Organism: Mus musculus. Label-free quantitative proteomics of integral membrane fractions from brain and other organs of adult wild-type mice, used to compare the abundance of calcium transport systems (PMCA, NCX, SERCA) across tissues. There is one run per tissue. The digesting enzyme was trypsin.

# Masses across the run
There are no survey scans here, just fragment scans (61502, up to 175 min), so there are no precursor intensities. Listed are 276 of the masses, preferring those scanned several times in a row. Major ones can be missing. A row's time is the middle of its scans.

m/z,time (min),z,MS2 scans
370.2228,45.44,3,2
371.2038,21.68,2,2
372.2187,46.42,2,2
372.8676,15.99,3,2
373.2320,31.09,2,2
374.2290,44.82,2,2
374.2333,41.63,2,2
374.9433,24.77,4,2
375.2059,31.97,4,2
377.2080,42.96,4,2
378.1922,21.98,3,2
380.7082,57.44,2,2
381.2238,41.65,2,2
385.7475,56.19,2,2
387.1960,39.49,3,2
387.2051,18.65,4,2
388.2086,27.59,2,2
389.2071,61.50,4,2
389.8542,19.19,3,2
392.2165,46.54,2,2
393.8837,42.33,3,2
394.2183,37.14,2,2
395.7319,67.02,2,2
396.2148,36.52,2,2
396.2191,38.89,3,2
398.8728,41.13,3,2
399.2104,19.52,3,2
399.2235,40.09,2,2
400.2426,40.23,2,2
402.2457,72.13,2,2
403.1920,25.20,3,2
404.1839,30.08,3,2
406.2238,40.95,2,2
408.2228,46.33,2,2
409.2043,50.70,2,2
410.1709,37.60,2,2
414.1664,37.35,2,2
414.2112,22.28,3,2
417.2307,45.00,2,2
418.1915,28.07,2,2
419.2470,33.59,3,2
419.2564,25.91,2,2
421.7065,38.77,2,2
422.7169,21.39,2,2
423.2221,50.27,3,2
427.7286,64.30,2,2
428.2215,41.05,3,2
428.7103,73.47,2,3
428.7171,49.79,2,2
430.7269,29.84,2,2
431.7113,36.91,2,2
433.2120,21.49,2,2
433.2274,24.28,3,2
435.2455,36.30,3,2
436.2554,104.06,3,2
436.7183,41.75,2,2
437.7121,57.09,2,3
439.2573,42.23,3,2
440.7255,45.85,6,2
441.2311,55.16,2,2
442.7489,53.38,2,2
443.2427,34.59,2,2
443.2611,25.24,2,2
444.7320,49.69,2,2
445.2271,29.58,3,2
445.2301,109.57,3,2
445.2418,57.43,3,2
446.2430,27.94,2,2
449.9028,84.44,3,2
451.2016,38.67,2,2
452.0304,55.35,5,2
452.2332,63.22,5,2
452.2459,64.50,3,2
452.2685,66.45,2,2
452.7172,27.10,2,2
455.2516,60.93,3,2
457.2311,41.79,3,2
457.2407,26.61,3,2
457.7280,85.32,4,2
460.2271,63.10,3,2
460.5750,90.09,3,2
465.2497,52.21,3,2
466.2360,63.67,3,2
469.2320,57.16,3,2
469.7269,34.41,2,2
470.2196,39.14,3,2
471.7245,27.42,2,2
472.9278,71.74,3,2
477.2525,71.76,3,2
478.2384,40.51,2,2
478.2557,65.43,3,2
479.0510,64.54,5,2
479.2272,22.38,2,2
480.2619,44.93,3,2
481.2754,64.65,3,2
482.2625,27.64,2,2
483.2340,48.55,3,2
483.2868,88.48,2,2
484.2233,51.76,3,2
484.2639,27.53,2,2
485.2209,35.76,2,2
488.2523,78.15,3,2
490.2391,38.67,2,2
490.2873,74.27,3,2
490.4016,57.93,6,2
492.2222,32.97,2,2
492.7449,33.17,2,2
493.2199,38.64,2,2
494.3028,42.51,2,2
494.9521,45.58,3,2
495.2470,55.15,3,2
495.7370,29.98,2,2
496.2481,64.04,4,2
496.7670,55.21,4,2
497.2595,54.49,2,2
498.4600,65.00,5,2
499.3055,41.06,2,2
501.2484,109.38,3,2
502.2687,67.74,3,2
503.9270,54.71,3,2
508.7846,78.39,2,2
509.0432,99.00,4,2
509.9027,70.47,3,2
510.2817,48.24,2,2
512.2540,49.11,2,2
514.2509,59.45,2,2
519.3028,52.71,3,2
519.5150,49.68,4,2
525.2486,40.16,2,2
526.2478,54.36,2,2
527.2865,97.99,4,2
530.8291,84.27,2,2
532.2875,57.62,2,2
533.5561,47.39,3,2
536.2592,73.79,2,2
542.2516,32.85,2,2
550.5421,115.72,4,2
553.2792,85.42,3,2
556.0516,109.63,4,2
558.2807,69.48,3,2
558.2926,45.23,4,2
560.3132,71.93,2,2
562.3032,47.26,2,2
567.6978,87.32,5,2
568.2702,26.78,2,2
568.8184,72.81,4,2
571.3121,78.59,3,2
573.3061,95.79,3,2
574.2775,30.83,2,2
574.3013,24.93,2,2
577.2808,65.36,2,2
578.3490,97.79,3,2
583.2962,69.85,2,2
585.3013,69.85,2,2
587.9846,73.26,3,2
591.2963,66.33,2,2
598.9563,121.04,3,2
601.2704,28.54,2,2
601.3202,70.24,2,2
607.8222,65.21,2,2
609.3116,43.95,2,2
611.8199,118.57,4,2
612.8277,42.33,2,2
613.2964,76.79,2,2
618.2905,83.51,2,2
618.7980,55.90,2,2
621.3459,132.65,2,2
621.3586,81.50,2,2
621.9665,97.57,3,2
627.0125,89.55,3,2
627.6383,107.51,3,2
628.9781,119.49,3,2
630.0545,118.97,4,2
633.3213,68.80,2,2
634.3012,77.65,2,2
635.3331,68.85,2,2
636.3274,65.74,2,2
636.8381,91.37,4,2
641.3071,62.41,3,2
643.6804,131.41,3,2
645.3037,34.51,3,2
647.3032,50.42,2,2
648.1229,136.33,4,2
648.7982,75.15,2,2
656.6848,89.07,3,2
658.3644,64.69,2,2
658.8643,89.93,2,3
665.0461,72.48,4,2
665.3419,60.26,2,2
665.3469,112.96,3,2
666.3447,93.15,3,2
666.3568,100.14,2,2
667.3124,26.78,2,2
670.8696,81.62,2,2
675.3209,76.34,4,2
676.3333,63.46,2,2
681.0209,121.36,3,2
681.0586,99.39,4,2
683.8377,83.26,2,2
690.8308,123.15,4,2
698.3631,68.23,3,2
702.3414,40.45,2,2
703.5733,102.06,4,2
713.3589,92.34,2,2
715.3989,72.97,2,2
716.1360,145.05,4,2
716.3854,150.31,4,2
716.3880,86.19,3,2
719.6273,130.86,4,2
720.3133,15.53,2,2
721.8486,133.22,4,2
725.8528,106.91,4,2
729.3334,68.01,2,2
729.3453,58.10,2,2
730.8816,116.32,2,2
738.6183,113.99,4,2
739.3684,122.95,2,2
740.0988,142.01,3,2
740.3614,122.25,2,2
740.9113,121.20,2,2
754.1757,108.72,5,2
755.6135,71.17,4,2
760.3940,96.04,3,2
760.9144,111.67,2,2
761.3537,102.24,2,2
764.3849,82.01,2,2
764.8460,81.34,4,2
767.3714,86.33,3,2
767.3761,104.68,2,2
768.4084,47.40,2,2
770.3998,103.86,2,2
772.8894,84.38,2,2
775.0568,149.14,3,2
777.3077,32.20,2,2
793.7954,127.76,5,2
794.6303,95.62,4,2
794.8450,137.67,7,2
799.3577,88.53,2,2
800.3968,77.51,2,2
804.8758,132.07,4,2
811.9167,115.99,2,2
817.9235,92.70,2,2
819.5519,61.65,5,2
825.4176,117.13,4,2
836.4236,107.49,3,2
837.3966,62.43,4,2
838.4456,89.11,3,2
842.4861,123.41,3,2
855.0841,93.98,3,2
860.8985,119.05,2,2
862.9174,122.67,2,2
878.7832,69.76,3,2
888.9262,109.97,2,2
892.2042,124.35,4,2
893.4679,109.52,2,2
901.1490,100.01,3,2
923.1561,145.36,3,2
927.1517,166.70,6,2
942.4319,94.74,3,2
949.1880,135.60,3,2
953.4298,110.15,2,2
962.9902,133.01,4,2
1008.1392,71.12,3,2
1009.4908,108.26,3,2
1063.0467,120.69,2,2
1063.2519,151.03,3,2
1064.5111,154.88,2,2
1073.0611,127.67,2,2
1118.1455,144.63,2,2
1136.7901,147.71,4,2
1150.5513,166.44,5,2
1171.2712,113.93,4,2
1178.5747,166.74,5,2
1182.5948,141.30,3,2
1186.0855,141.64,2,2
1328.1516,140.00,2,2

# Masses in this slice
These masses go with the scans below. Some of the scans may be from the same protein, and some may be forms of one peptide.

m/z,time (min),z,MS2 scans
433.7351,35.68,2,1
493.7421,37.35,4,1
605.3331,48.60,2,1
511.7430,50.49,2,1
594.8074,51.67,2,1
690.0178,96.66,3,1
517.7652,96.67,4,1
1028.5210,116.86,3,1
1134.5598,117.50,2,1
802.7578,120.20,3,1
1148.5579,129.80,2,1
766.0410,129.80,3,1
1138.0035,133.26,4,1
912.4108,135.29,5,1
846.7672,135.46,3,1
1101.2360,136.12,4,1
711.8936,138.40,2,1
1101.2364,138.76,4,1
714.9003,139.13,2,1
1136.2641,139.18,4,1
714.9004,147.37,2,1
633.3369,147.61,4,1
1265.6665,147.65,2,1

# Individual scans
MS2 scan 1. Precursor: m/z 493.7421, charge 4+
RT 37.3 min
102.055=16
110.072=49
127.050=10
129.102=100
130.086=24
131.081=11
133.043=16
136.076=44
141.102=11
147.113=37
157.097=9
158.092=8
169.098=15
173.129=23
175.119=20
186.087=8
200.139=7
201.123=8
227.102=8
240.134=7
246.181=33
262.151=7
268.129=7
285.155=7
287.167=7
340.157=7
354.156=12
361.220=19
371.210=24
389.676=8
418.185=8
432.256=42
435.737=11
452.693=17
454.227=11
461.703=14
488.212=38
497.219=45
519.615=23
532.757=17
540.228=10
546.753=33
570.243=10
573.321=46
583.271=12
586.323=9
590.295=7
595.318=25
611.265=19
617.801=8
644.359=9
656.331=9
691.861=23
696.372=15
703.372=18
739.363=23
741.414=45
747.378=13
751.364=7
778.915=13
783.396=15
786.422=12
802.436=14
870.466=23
Proposed peptides:
#1 M[+15.9949]REHHAGSAVPSTYAVSR	99%
Annotated peaks:
102.055 imm. E
110.072 imm. H
136.076 imm. Y
158.092 y1-NH3
175.119 y1
262.151 y2
354.156 b5^2
361.220 y3
389.676 b6^2
418.185 b7^2
432.256 y4
452.693 b8-H2O^2
461.703 b8^2
488.212 b9-H2O^2
497.219 b9^2
546.753 b10^2
570.243 b4
595.318 y5
696.372 y6
783.396 y7

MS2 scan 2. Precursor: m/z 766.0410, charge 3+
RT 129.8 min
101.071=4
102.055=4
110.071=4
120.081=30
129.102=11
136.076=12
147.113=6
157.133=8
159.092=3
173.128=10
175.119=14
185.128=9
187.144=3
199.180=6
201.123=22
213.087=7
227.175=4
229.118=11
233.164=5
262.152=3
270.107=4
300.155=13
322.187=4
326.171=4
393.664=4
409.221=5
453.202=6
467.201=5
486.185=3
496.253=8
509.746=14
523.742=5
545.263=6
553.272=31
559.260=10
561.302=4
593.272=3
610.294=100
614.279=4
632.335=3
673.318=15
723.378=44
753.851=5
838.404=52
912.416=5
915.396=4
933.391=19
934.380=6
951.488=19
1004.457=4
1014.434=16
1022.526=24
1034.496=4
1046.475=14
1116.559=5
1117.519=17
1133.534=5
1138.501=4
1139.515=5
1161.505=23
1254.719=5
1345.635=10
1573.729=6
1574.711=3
Proposed peptides:
#1 [+27.9949]-SIPDGSEKGDFIALDLGGSSFR	60%
#2 S[+27.9949]IPDGSEKGDFIALDLGGSSFR	25%
Annotated peaks under the best match:
102.055 imm. E
120.081 imm. F
157.133 internal IA-CO
175.119 y1
185.128 internal IA
201.123 a2
213.087 internal PD
229.118 b2
270.107 internal PDG
300.155 internal ALD
322.187 y2
326.171 b3
409.221 y3
486.185 internal PDGSE
496.253 y4
553.272 y5
593.272 y6-NH3
610.294 y6
614.279 internal PDGSEK
673.318 b13^2
723.378 y7
838.404 y8
951.488 y9
1014.434 b10
1022.526 y10
1034.496 y20^2
1161.505 b11
1345.635 b13
1573.729 b15

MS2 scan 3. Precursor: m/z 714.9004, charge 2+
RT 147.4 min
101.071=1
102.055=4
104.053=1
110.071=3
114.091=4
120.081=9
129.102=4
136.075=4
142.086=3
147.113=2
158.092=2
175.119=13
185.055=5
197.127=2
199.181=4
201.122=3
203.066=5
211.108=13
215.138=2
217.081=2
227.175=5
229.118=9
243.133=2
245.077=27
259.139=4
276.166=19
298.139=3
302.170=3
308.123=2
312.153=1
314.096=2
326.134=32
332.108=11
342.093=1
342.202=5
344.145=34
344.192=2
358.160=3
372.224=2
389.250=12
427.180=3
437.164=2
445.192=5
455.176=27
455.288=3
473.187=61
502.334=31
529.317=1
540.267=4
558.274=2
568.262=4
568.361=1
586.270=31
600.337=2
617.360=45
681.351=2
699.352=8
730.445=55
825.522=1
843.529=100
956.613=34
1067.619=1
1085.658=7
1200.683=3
Proposed peptides:
#1 [+27.9949]-LSDEILIDILTR	85%
#2 LS[+27.9949]DEILIDILTR	5%
Annotated peaks under the best match:
102.055 imm. E
114.091 a1
142.086 b1
158.092 y1-NH3
175.119 y1
185.055 internal SD-H2O
197.127 internal LT-H2O
199.181 internal IL-CO
201.122 a2
203.066 internal SD
211.108 b2-H2O
215.138 internal LT
217.081 internal DE-CO
227.175 internal IL
229.118 b2
243.133 internal EI
245.077 internal DE
259.139 y2-NH3
276.166 y2
314.096 internal SDE-H2O
326.134 b3-H2O
332.108 internal SDE
342.202 internal LID
344.145 b3
358.160 internal DEI
372.224 y3-NH3
389.250 y3
445.192 a4
455.176 b4-H2O
455.288 internal ILID
473.187 b4
502.334 y4
558.274 a5
568.262 b5-H2O
586.270 b5
600.337 y5-NH3
617.360 y5
681.351 b6-H2O
699.352 b6
730.445 y6
825.522 y7-H2O
843.529 y7
956.613 y8
1085.658 y9
1200.683 y10

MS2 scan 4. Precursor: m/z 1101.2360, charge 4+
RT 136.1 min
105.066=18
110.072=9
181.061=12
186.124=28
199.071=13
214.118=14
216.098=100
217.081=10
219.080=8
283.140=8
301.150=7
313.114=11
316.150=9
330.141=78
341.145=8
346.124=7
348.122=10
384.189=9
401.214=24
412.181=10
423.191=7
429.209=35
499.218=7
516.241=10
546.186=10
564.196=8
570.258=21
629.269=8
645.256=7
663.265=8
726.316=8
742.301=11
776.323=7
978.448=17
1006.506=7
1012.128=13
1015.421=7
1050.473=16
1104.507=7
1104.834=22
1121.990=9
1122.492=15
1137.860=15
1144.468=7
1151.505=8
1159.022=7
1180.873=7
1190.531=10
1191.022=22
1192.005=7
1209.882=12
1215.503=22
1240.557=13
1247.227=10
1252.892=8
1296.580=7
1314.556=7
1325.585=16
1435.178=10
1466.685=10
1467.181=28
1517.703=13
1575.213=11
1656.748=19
Proposed peptides:
#1 SQNVSMESEVYDTPENIVHGSGSQLFDHVAEC[+57.0215]LGDFM[+15.9949]EK	90%
Annotated peaks:
110.072 imm. H
186.124 internal NV-CO
199.071 b2-NH3
214.118 internal NV
216.098 b2
217.081 internal ES
219.080 internal SM
283.140 internal NVS-H2O
301.150 internal NVS
313.114 b3-NH3
316.150 internal SEV
330.141 b3
341.145 internal PEN
346.124 internal ESE
348.122 internal SME
401.214 a4
412.181 b4-NH3
423.191 y3
429.209 b4
499.218 b5-NH3
516.241 b5
570.258 y4
629.269 b6-H2O
726.316 y12^2
742.301 y6
776.323 b7
1015.421 y8
1121.990 y20^2
1122.492 y20^2 M+1
1144.468 y9
1151.505 y10-CH4SO
1190.531 y21^2
1191.022 y21^2 M+1
1215.503 y10
1296.580 y23^2
1314.556 y11

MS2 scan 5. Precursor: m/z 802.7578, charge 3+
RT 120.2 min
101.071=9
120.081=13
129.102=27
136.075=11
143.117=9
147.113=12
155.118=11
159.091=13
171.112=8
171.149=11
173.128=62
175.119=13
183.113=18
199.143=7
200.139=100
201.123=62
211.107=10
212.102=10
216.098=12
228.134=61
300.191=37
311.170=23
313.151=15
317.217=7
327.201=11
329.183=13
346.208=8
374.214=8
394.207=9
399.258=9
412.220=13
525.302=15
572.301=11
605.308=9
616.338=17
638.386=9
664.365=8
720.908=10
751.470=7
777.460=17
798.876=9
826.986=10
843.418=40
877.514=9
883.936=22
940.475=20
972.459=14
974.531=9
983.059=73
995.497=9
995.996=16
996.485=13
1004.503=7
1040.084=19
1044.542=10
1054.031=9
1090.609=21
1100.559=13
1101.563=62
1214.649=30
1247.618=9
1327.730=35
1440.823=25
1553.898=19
Proposed peptides:
#1 SIVVQIGIADYFKEPSSPEAQK	99%
Annotated peaks:
101.071 imm. Q
120.081 imm. F
129.102 y1-H2O
136.075 imm. Y
147.113 y1
173.128 a2
183.113 b2-H2O
201.123 b2
300.191 b3
327.201 internal VVQ
329.183 y3-NH3
346.208 y3
399.258 b4
572.301 y5
798.876 y14^2
843.418 y8
883.936 y16^2
940.475 y17^2
972.459 y9
995.497 y18-H2O^2
995.996 y18-NH3^2
1004.503 y18^2
1054.031 y19^2
1100.559 y10
1247.618 y11

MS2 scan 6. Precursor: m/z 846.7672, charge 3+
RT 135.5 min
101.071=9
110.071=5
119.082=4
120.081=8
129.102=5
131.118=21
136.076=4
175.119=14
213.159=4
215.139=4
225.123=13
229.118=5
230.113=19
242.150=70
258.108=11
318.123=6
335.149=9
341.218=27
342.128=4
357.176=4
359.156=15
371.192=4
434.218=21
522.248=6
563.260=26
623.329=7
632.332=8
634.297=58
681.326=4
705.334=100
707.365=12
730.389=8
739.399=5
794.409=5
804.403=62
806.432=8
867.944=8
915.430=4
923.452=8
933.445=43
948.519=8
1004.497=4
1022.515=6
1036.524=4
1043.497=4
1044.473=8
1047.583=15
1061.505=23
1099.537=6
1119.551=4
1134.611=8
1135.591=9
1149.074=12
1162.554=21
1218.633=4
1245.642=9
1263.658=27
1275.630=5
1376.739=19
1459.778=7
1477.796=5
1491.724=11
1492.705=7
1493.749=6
Proposed peptides:
#1 LQVLELDHVSEITQEVAAEVC[+57.0215]R	99%
Annotated peaks:
101.071 imm. Q
110.071 imm. H
175.119 y1
213.159 internal VL
215.139 internal IT
225.123 b2-NH3
229.118 internal LD
230.113 internal TQ
242.150 b2
258.108 internal QE
318.123 y2-NH3
335.149 y2
341.218 b3
357.176 internal QEV
359.156 internal TQE
371.192 internal EVAA
434.218 y3
522.248 y9-H2O^2
563.260 y4
623.329 b11-H2O^2
632.332 b11^2
634.297 y5
705.334 y6
730.389 b13-H2O^2
739.399 b13^2
804.403 y7
867.944 b15^2
915.430 y8-H2O
933.445 y8
948.519 b8
1043.497 y9-H2O
1044.473 y9-NH3
1047.583 b9
1061.505 y9
1099.537 y19^2
1134.611 b10
1149.074 y20^2
1162.554 y10
1245.642 b11-H2O
1263.658 b11
1275.630 y11
1376.739 b12
1459.778 b13-H2O
1477.796 b13

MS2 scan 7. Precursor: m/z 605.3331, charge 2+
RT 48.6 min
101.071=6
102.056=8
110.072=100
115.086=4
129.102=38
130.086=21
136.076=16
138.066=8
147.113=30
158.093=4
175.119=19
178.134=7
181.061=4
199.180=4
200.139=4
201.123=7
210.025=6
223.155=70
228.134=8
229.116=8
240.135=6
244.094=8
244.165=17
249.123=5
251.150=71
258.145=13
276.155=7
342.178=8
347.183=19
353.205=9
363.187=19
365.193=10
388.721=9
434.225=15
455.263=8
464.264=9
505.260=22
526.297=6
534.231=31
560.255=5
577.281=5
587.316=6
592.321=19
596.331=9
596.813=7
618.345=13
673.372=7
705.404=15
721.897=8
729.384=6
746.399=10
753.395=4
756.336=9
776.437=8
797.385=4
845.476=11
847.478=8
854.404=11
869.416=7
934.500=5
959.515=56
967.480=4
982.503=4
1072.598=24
Proposed peptides:
#1 HLNVQIAASEK	99%
Annotated peaks:
101.071 imm. Q
102.056 imm. E
110.072 imm. H
129.102 y1-H2O
130.086 y1-NH3
147.113 y1
200.139 internal LN-CO
223.155 a2
228.134 internal LN
251.150 b2
258.145 y2-H2O
276.155 y2
342.178 internal NVQ
347.183 b3-H2O
353.205 b6^2
363.187 y3
365.193 b3
388.721 b7^2
434.225 y4
455.263 internal LNVQ
464.264 b4
505.260 y5
592.321 b5
596.331 prec-H2O^2
596.813 prec-NH3^2
618.345 y6
705.404 b6
729.384 y7-NH3
746.399 y7
776.437 b7
845.476 y8
847.478 b8
959.515 y9
1072.598 y10

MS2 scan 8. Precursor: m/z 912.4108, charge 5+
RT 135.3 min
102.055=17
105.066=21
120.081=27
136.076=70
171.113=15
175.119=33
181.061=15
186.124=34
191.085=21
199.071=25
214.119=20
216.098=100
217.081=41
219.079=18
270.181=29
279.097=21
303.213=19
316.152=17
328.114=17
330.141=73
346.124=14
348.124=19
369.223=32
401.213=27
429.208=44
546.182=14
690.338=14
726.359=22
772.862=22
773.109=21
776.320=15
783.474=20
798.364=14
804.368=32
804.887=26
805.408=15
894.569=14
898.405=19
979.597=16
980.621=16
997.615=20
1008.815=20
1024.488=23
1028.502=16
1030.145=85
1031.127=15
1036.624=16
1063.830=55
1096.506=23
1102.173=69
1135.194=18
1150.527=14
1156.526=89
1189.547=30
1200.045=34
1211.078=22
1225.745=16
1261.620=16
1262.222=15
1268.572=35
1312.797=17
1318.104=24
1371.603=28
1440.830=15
Relative to scan 4, the neutral mass is about 156.10 Da heavier. The peaks in common include that scan's b2, b3, b4 and b7. Shifted by that mass, divided by the ion's charge: that scan's y4 to 726.359 (y5 here), y6 to 898.405 (y7 here), y10 to 1371.603 (y11 here), y12^2 to 804.368 (y13^2 here), y20^2 to 1200.045 (y21^2 here).
Proposed peptides:
#1 SQNVSMESEVYDTPENIVHGSGSQLFDHVAEC[+57.0215]LGDFM[+15.9949]EKR	90%
Annotated peaks:
102.055 imm. E
120.081 imm. F
136.076 imm. Y
171.113 internal VA
175.119 y1
186.124 internal NV-CO
191.085 internal SM-CO
199.071 b2-NH3
214.119 internal NV
216.098 b2
217.081 internal ES
219.079 internal SM
279.097 internal YD
303.213 y2
316.152 internal SEV
328.114 internal ESE-H2O
330.141 b3
346.124 internal ESE
348.124 internal SME
401.213 a4
429.208 b4
726.359 y5
776.320 b7
804.368 y13^2
898.405 y7
1030.145 y27^3
1063.830 y28^3
1102.173 y29^3
1156.526 y30^3
1189.547 y31^3
1200.045 y21^2
1268.572 y22^2
1318.104 y23^2
1371.603 y11

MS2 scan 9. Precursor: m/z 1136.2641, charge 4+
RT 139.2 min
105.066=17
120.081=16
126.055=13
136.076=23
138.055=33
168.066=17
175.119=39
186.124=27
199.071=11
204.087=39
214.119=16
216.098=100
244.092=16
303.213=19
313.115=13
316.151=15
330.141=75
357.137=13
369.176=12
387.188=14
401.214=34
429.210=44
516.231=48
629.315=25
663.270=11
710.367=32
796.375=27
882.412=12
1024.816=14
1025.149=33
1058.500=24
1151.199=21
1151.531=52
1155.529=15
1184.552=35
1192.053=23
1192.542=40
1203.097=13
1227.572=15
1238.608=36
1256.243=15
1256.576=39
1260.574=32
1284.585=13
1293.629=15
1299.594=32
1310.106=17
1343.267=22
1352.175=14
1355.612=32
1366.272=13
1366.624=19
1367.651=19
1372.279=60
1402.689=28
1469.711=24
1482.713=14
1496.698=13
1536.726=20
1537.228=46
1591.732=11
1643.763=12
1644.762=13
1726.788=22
Relative to scan 8, this peptide measures about 15.99 Da lighter. The peaks in common include that scan's b2, b3, b4, y1 and y2. Moved by the same mass, divided by the ion's charge: that scan's y5 to 710.367, y7 to 882.412, y11 to 1355.612, y13^2 to 796.375, y21^2 to 1192.053.
Proposed peptides:
#1 SQNVSMESEVYDTPENIVHGSGSQLFDHVAEC[+57.0215]LGDFMEKR	99%
Annotated peaks:
120.081 imm. F
136.076 imm. Y
175.119 y1
186.124 internal NV-CO
199.071 b2-NH3
214.119 internal NV
216.098 b2
244.092 internal EN
303.213 y2
313.115 b3-NH3
316.151 internal SEV
330.141 b3
401.214 a4
429.210 b4
710.367 y5
796.375 y13^2
882.412 y7
1024.816 y27^3
1025.149 y27^3 M+1
1058.500 y28^3
1151.199 y30^3
1151.531 y30^3 M+1
1155.529 y9
1192.053 y21^2
1256.243 y33^3
1256.576 y33^3 M+1
1260.574 y22^2
1284.585 y10
1310.106 y23^2
1355.612 y11
1536.726 y27^2
1537.228 y27^2 M+1
1591.732 y13
1644.762 y29^2

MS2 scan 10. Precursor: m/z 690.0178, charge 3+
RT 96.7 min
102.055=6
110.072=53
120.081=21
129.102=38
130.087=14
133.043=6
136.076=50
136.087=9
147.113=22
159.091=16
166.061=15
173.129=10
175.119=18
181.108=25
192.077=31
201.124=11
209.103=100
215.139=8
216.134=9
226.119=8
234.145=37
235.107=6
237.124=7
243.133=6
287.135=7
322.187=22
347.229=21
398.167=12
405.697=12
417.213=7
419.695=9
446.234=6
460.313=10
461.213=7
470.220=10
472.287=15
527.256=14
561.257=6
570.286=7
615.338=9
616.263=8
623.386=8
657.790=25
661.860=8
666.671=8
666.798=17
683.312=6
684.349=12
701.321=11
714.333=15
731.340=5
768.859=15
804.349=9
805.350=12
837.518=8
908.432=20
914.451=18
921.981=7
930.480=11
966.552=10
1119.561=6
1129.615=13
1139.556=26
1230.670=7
Proposed peptides:
#1 AHLEYSHTYETLYILSK	99%
Annotated peaks:
102.055 imm. E
110.072 imm. H
129.102 y1-H2O
130.087 y1-NH3
136.076 imm. Y
147.113 y1
173.129 internal LS-CO
181.108 a2
201.124 internal LS
209.103 b2
215.139 internal TL
216.134 y2-H2O
226.119 b4^2
234.145 y2
243.133 internal LE
322.187 b3
347.229 y3
419.695 b7^2
460.313 y4
461.213 b8-H2O^2
470.220 b8^2
657.790 b11-H2O^2
666.798 b11^2
683.312 b6-H2O
684.349 prec-NH3^3
701.321 b6
714.333 b12-H2O^2
930.480 y15^2
966.552 y8
1129.615 y9
1230.670 y10

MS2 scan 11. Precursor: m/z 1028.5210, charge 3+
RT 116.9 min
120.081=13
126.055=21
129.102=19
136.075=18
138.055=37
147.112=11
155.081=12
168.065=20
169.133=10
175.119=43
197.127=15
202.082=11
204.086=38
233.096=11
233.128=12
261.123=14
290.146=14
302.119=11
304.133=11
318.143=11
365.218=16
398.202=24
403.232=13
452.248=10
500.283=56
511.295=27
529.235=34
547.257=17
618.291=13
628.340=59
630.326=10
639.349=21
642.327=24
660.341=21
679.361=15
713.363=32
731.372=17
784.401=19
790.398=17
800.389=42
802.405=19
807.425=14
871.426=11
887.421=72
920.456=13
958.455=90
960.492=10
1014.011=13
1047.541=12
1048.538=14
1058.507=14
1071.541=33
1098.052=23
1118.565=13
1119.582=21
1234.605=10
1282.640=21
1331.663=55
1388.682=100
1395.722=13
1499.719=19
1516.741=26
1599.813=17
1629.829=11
Proposed peptides:
#1 TMATAALAASPAPVSNLQGPYLASGDQPLDR	99%
Annotated peaks:
136.075 imm. Y
155.081 internal GP
169.133 internal PV-CO
175.119 y1
197.127 internal PV
202.082 internal SN
233.096 b2
233.128 internal PY-CO
261.123 internal PY
290.146 y2
304.133 b3
318.143 internal GPY
365.218 internal PAPV
398.202 internal PVSN
403.232 y3
452.248 internal PAPVS
500.283 y4
547.257 b6
628.340 y5
639.349 internal PVSNLQ
642.327 b7-H2O
660.341 b7
713.363 b8-H2O
731.372 b8
784.401 b9-H2O
800.389 y7
802.405 b9
871.426 b10-H2O
887.421 y8
958.455 y9
1014.011 y19^2
1071.541 y10
1098.052 y21^2
1234.605 y11
1331.663 y12
1388.682 y13
1499.719 y14-NH3
1516.741 y14
1629.829 y15

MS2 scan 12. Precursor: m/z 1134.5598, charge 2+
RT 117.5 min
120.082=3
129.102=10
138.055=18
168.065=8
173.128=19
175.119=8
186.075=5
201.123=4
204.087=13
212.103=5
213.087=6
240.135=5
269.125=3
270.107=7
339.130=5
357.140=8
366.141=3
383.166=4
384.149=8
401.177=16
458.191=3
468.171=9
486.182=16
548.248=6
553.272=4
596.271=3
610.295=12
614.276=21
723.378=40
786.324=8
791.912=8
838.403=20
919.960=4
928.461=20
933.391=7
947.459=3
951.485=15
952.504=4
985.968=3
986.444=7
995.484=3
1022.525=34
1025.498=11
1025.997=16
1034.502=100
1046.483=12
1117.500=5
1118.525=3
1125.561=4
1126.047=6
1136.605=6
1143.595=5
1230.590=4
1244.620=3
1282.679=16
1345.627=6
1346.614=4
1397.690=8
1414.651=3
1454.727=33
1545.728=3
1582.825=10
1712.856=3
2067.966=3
Proposed peptides:
#1 SIPDGSEKGDFIALDLGGSSFR	99%
Annotated peaks:
120.082 imm. F
173.128 a2
175.119 y1
201.123 b2
213.087 internal PD
270.107 internal PDG
357.140 internal PDGS
486.182 internal PDGSE
553.272 y5
610.295 y6
614.276 internal PDGSEK
723.378 y7
791.912 y15^2
838.403 y8
928.461 y18^2
951.485 y9
985.968 y19^2
986.444 b10
1022.525 y10
1025.498 y20-H2O^2
1025.997 y20-NH3^2
1034.502 y20^2
1125.561 prec-H2O^2
1126.047 prec-NH3^2
1282.679 y12
1454.727 y14
1545.728 b15
1582.825 y15

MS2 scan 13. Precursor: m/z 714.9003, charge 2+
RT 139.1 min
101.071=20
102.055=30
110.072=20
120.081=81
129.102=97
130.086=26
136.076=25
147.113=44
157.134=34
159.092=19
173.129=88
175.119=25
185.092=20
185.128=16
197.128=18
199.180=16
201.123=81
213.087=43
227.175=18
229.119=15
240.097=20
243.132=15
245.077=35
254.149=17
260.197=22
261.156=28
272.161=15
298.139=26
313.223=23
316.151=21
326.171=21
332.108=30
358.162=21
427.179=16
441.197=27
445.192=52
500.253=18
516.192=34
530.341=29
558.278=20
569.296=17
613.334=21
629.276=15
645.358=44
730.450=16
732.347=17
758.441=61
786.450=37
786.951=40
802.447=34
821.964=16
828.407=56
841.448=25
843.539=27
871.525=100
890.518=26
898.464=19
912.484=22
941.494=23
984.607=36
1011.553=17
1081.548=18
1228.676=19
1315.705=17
Proposed peptides:
#1 LSDEILIDILT[+27.9949]R	85%
Annotated peaks:
102.055 imm. E
173.129 a2
175.119 y1
201.123 b2
298.139 b3-H2O
316.151 b3
332.108 internal SDE
358.162 internal DEI
427.179 b4-H2O
445.192 b4
558.278 b5
645.358 y5
758.441 y6
871.525 y7
984.607 y8
1228.676 y10
1315.705 y11

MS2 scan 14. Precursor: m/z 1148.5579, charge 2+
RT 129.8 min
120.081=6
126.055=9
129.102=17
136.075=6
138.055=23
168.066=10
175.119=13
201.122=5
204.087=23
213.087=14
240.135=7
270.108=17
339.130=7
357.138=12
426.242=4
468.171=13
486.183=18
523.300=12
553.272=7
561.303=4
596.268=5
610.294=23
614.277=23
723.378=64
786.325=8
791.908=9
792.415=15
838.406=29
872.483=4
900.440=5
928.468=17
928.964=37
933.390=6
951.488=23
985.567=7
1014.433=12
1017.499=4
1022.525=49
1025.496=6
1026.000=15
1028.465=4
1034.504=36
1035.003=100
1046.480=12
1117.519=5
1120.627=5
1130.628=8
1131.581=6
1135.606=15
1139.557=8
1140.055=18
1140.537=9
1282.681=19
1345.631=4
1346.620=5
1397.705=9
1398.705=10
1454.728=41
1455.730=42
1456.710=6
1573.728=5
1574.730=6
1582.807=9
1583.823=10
Compared with scan 12, this peptide measures about 28.00 Da heavier. The peaks in common include scan 12's y9, y10, y12, y14, y15, y15^2, y18^2 and y20^2. Moved by the same mass: that scan's b10 to 1014.433, b15 to 1573.728.
Proposed peptides:
#1 [+27.9949]-SIPDGSEKGDFIALDLGGSSFR	60%
#2 S[+27.9949]IPDGSEKGDFIALDLGGSSFR	25%
Annotated peaks under the best match:
120.081 imm. F
175.119 y1
201.122 a2
213.087 internal PD
270.108 internal PDG
357.138 internal PDGS
486.183 internal PDGSE
553.272 y5
610.294 y6
614.277 internal PDGSEK
723.378 y7
791.908 y15^2
792.415 y15^2 M+1
838.406 y8
928.468 y18^2
928.964 y18^2 M+1
951.488 y9
1014.433 b10
1022.525 y10
1025.496 y20-H2O^2
1026.000 y20-NH3^2
1034.504 y20^2
1135.606 y11
1139.557 prec-H2O^2
1140.055 prec-NH3^2
1282.681 y12
1345.631 b13
1397.705 y13
1398.705 y13 M+1
1454.728 y14
1455.730 y14 M+1
1573.728 b15
1574.730 b15 M+1
1582.807 y15
1583.823 y15 M+1

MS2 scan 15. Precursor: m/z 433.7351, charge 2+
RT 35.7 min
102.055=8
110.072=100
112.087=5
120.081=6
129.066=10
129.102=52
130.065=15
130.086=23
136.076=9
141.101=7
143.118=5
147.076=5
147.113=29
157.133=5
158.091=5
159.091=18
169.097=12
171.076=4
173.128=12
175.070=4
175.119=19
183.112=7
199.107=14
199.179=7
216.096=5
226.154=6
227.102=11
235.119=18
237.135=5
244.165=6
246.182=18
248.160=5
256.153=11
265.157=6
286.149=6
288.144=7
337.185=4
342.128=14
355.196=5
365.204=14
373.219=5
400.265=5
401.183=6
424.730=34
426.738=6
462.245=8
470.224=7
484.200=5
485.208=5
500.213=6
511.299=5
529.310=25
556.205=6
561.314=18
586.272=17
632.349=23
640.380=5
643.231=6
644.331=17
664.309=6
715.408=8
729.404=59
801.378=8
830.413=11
Proposed peptides:
#1 HPAVWTR	99%
Annotated peaks:
110.072 imm. H
112.087 imm. R-NH3
158.091 y1-NH3
159.091 imm. W
175.119 y1
235.119 b2
288.144 b3-H2O
365.204 y6^2
424.730 prec-H2O^2
462.245 y3
561.314 y4
632.349 y5
729.404 y6

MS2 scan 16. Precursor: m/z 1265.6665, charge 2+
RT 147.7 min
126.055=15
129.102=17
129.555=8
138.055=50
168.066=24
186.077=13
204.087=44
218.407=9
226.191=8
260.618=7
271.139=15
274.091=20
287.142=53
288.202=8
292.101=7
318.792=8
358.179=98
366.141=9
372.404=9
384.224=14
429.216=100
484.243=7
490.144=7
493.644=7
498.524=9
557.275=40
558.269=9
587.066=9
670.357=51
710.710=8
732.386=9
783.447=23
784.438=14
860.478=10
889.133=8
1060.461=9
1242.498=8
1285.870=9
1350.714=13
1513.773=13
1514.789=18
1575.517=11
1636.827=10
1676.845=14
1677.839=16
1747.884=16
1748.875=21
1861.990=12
Proposed peptides:
#1 [+42.0106]-MIAAQLLAYYFTELKDDQVKK	99%
Annotated peaks:
129.102 y1-H2O
271.139 internal AAQ
287.142 b2
358.179 b3
384.224 internal IAAQ
429.216 b4
557.275 b5
670.357 b6
732.386 y6
783.447 b7
860.478 y7
1350.714 y11
1513.773 y12
1514.789 y12 M+1
1676.845 y13
1677.839 y13 M+1
1747.884 y14
1748.875 y14 M+1

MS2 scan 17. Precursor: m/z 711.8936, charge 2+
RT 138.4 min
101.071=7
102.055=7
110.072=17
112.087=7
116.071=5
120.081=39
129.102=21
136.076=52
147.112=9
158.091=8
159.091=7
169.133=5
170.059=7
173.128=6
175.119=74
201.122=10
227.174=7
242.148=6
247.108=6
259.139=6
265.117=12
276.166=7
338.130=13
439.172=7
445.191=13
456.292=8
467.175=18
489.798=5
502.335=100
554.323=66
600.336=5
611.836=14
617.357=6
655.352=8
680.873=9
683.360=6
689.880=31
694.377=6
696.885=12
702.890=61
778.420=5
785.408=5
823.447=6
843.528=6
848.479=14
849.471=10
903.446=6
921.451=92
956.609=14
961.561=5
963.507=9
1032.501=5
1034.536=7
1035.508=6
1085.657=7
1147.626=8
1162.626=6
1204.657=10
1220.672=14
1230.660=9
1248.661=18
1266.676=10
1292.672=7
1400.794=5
Compared with scan 3, this peptide measures about 6.01 Da lighter. Recurring here: scan 3's y1, y2, y4, y5, y7, y8 and y9. Moved by the same mass: scan 3's b3 to 338.130, b4 to 467.175.
Proposed peptides:
#1 LSDEILIDILTR, carrying a sodium ion in place of a proton (+21.982 Da) at an undetermined site	90%
Annotated peaks:
102.055 imm. E
112.087 imm. R-NH3
158.091 y1-NH3
173.128 a2
175.119 y1
201.122 b2
227.174 internal IL
259.139 y2-NH3
276.166 y2
338.130 b3
467.175 b4
502.335 y4
600.336 y5-NH3
611.836 y10^2
617.357 y5
655.352 y11^2
702.890 prec-H2O^2
843.528 y7
903.446 b8-H2O
921.451 b8
956.609 y8
1034.536 b9
1085.657 y9
1147.626 b10
1204.657 y10-H2O
1220.672 a11
1230.660 b11-H2O
1248.661 b11
1292.672 y11-NH3

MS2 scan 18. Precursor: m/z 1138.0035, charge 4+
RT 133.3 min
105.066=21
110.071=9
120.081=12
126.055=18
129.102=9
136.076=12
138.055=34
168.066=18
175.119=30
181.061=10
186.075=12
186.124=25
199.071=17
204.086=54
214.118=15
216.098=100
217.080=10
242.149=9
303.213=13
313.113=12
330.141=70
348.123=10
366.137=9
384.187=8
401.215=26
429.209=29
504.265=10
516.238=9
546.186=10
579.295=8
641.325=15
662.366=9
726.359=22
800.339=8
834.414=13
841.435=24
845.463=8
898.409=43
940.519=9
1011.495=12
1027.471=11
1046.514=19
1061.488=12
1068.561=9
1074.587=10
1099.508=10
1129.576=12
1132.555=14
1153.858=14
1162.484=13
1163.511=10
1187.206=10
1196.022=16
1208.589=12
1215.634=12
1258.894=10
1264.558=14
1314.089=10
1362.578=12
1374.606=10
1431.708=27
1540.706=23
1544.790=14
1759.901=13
Proposed peptides:
#1 SQNVSMESEVYDTPENIVHGSGSQLFDHVAEC[+47.9847]LGDFM[+15.9949]EKR	40%
Annotated peaks:
110.071 imm. H
120.081 imm. F
136.076 imm. Y
175.119 y1
199.071 b2-NH3
216.098 b2
303.213 y2
313.113 b3-NH3
330.141 b3
348.123 internal SME
401.215 a4
429.209 b4
516.238 b5
579.295 y4
662.366 y5-CH4SO
726.359 y5
834.414 y7-CH4SO
898.409 y7
1011.495 y8
1162.484 y9
1362.578 y11

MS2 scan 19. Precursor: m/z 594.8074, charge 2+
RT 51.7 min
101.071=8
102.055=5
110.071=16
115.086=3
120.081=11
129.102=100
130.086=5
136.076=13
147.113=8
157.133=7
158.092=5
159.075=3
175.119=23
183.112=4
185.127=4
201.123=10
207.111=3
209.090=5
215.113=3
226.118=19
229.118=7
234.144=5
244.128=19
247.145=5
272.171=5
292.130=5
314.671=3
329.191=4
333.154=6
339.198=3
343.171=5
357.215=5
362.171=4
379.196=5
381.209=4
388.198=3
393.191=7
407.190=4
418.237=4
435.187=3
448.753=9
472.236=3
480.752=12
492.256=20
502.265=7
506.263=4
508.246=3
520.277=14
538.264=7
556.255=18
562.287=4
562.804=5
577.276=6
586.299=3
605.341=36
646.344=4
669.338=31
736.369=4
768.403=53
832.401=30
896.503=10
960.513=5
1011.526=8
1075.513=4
Proposed peptides:
#1 IDKYLYAM[+15.9949]R	99%
Annotated peaks:
136.076 imm. Y
158.092 y1-NH3
175.119 y1
201.123 a2
229.118 b2
329.191 y3-CH4SO
339.198 b3-H2O
357.215 b3
393.191 y3
407.190 internal DKY
448.753 y7-CH4SO^2
472.236 y7-NH3^2
480.752 y7^2
492.256 y4-CH4SO
502.265 b4-H2O
506.263 y8-CH4SO^2
520.277 b4
538.264 y8^2
556.255 y4
586.299 prec-NH3^2
605.341 y5-CH4SO
669.338 y5
768.403 y6-CH4SO
832.401 y6
896.503 y7-CH4SO
1011.526 y8-CH4SO

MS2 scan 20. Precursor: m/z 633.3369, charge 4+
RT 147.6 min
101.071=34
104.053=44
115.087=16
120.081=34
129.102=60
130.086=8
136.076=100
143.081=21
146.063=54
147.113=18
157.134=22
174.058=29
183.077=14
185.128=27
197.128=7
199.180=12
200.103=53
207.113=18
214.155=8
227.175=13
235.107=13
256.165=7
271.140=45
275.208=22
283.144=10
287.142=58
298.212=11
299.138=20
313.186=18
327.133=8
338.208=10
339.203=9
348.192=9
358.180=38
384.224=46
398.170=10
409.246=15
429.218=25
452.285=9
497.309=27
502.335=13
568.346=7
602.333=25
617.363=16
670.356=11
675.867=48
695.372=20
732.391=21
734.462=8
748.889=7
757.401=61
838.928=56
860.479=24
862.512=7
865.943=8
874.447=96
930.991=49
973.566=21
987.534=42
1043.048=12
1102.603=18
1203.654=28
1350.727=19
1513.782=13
The same neutral mass as scan 16, in a different charge state and at about the same time. Recurring here: that scan's b2, b3, b4, b6, y6, y7, y11 and y12.
Proposed peptides:
#1 [+42.0106]-MIAAQLLAYYFTELKDDQVKK	99%
Annotated peaks:
101.071 imm. Q
104.053 imm. M
115.087 internal AA-CO
120.081 imm. F
129.102 y1-H2O
130.086 y1-NH3
136.076 imm. Y
143.081 internal AA
146.063 a1
147.113 y1
157.134 internal IA-CO
174.058 b1
185.128 internal IA
199.180 internal LL-CO
200.103 internal AQ
207.113 internal AY-CO
227.175 internal LL
235.107 internal AY
256.165 internal IAA
271.140 internal AAQ
275.208 y2
287.142 b2
298.212 internal LLA
299.138 internal YY-CO
313.186 internal AQL
327.133 internal YY
348.192 internal LAY
358.180 b3
384.224 internal IAAQ
398.170 internal AYY
429.218 b4
502.335 y4
602.333 y10^2
617.363 y5
670.356 b6
675.867 y11^2
732.391 y6
748.889 y12-NH3^2
757.401 y12^2
838.928 y13^2
860.479 y7
865.943 y14-NH3^2
874.447 y14^2
930.991 y15^2
973.566 y8
987.534 y16^2
1043.048 y17-NH3^2
1102.603 y9
1203.654 y10
1350.727 y11
1513.782 y12

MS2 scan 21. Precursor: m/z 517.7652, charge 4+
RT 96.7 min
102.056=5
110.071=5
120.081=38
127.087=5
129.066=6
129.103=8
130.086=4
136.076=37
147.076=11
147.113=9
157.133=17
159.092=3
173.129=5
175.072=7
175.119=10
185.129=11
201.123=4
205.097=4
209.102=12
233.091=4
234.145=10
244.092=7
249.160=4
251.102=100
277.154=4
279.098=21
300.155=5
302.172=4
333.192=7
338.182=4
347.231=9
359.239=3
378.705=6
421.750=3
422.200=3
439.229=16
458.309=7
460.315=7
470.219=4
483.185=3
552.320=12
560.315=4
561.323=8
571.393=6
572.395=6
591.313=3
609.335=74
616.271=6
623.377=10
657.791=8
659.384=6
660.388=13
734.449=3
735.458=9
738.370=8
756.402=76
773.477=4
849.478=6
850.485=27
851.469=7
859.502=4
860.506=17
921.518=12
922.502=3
The same neutral mass as scan 10, at another charge and at about the same time. Recurring here: scan 10's b2, b8^2, y1, y2, y3 and y4.
Proposed peptides:
#1 AHLEYSHTYETLYILSK	99%
Annotated peaks:
102.056 imm. E
110.071 imm. H
129.103 y1-H2O
130.086 y1-NH3
136.076 imm. Y
147.113 y1
209.102 b2
234.145 y2
347.231 y3
460.315 y4
470.219 b8^2
616.271 b10^2
623.377 y5
657.791 b11-H2O^2
Apparently also in the isolation window: DYFGLTYR, charge 2, m/z 517.75; its peaks: y1 175.119, b2 279.098, y2 338.182, y3 439.229, b4 483.185, y5 609.335, y6 756.402

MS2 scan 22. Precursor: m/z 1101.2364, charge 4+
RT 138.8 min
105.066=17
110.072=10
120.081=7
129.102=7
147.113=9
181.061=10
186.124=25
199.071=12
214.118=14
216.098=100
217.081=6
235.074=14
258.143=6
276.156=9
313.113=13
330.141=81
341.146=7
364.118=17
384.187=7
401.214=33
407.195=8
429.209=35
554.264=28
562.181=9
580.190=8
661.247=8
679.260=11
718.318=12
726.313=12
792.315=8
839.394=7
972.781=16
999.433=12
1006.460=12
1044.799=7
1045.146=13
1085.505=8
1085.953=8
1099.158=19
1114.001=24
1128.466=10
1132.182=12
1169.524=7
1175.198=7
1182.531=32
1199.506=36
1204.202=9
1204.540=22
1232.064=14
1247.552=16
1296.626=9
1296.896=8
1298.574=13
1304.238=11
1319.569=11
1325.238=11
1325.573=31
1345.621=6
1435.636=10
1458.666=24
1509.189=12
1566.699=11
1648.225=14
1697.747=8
The same precursor as scan 4, but 3 min later. A modification may sit on another residue here, which would move the fragments between the two sites. The peaks in common include that scan's b2, b3 and b4.
Proposed peptides:
#1 SQNVSM[+15.9949]ESEVYDTPENIVHGSGSQLFDHVAEC[+57.0215]LGDFMEK	99%
Annotated peaks:
110.072 imm. H
120.081 imm. F
129.102 y1-H2O
147.113 y1
186.124 internal NV-CO
199.071 b2-NH3
214.118 internal NV
216.098 b2
217.081 internal ES
235.074 internal SM[+15.9949]
258.143 y2-H2O
276.156 y2
313.113 b3-NH3
330.141 b3
341.146 internal PEN
364.118 internal SM[+15.9949]E
401.214 a4
407.195 y3
429.209 b4
554.264 y4
718.318 y12^2
726.313 y6
792.315 b7
839.394 y7
972.781 y26^3
999.433 y8
1006.460 y27^3
1044.799 y28^3
1099.158 y29^3
1114.001 y20^2
1128.466 y9
1132.182 y30^3
1175.198 y31^3
1182.531 y21^2
1199.506 y10
1204.202 y32^3
1204.540 y32^3 M+1
1232.064 y22^2
1298.574 y11
1325.238 y35^3
1325.573 y35^3 M+1
1345.621 y24^2
1435.636 y12
1458.666 y26^2
1509.189 y27^2
1566.699 y28^2
1648.225 y29^2

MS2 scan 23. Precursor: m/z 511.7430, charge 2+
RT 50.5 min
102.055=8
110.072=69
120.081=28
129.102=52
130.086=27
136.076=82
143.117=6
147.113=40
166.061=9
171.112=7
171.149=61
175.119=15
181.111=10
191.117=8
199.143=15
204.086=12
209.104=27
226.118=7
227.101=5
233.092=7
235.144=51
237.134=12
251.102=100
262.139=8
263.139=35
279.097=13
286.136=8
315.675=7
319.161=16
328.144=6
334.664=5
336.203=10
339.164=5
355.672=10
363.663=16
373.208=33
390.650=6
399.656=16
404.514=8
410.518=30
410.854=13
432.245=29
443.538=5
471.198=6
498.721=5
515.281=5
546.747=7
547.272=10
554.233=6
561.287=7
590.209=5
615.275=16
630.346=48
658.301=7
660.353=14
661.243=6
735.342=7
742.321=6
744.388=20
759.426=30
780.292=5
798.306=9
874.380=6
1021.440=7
Proposed peptides:
#1 DYNPTAS[+27.9949]VK	85%
Annotated peaks:
129.102 y1-H2O
130.086 y1-NH3
136.076 imm. Y
147.113 y1
251.102 a2
279.097 b2
315.675 y6^2
432.245 y4
515.281 y5-H2O
630.346 y6
744.388 y7

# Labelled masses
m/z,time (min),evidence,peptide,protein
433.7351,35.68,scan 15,HPAVWTR,Fbxo41
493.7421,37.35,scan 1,M[+15.9949]REHHAGSAVPSTYAVSR,Fbxo41
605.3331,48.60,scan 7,HLNVQIAASEK,Cacnb1
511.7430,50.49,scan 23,DYNPTAS[+27.9949]VK,Hk1
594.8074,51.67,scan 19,IDKYLYAM[+15.9949]R,Hk1
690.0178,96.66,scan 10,AHLEYSHTYETLYILSK,Fbxo41
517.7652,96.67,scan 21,AHLEYSHTYETLYILSK,Fbxo41
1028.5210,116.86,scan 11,TMATAALAASPAPVSNLQGPYLASGDQPLDR,Cacnb1
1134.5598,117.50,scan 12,SIPDGSEKGDFIALDLGGSSFR,Hk1
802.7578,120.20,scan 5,SIVVQIGIADYFKEPSSPEAQK,Fbxo41
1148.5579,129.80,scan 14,[+27.9949]-SIPDGSEKGDFIALDLGGSSFR (site uncertain),Hk1
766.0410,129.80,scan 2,[+27.9949]-SIPDGSEKGDFIALDLGGSSFR (site uncertain),Hk1
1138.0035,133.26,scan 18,SQNVSMESEVYDTPENIVHGSGSQLFDHVAEC[+47.9847]LGDFM[+15.9949]EKR (only a guess),"Hk1, if the peptide is right"
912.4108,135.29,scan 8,SQNVSMESEVYDTPENIVHGSGSQLFDHVAEC[+57.0215]LGDFM[+15.9949]EKR,Hk1
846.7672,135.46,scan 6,LQVLELDHVSEITQEVAAEVC[+57.0215]R,Fbxo41
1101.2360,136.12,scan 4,SQNVSMESEVYDTPENIVHGSGSQLFDHVAEC[+57.0215]LGDFM[+15.9949]EK,Hk1
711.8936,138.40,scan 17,"LSDEILIDILTR and a sodium ion in place of a proton (+21.982 Da), position not fixed by the fragments",Hk1
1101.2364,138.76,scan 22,SQNVSM[+15.9949]ESEVYDTPENIVHGSGSQLFDHVAEC[+57.0215]LGDFMEK,Hk1
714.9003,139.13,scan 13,LSDEILIDILT[+27.9949]R,Hk1
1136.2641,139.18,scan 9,SQNVSMESEVYDTPENIVHGSGSQLFDHVAEC[+57.0215]LGDFMEKR,Hk1
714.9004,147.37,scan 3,[+27.9949]-LSDEILIDILTR (site uncertain),Hk1
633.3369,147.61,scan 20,[+42.0106]-MIAAQLLAYYFTELKDDQVKK,Hk1 (or a close relative)
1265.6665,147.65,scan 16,[+42.0106]-MIAAQLLAYYFTELKDDQVKK,Hk1 (or a close relative)

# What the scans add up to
- Scans 1, 5, 6, 10, 15 and 21: 5 peptides of F-box only protein 41 (Fbxo41, Q6NS60). These scans cover residues 27-43, 375-392, 583-589, 768-789 and 822-843 of its 873 residues.
- Scans 2, 3, 4, 8, 9, 12, 13, 14, 17, 19, 22 and 23: 6 peptides of Hexokinase-1 (Hk1, P17710). These scans cover residues 78-98, 110-118, 126-147 and 158-197 of its 974 residues. Scan 18 may belong here too.
- Scans 7 and 11: 2 peptides of Voltage-dependent L-type calcium channel subunit beta-1 (Cacnb1, Q8R3Z5). These scans cover residues 366-376 and 427-457 of its 597 residues.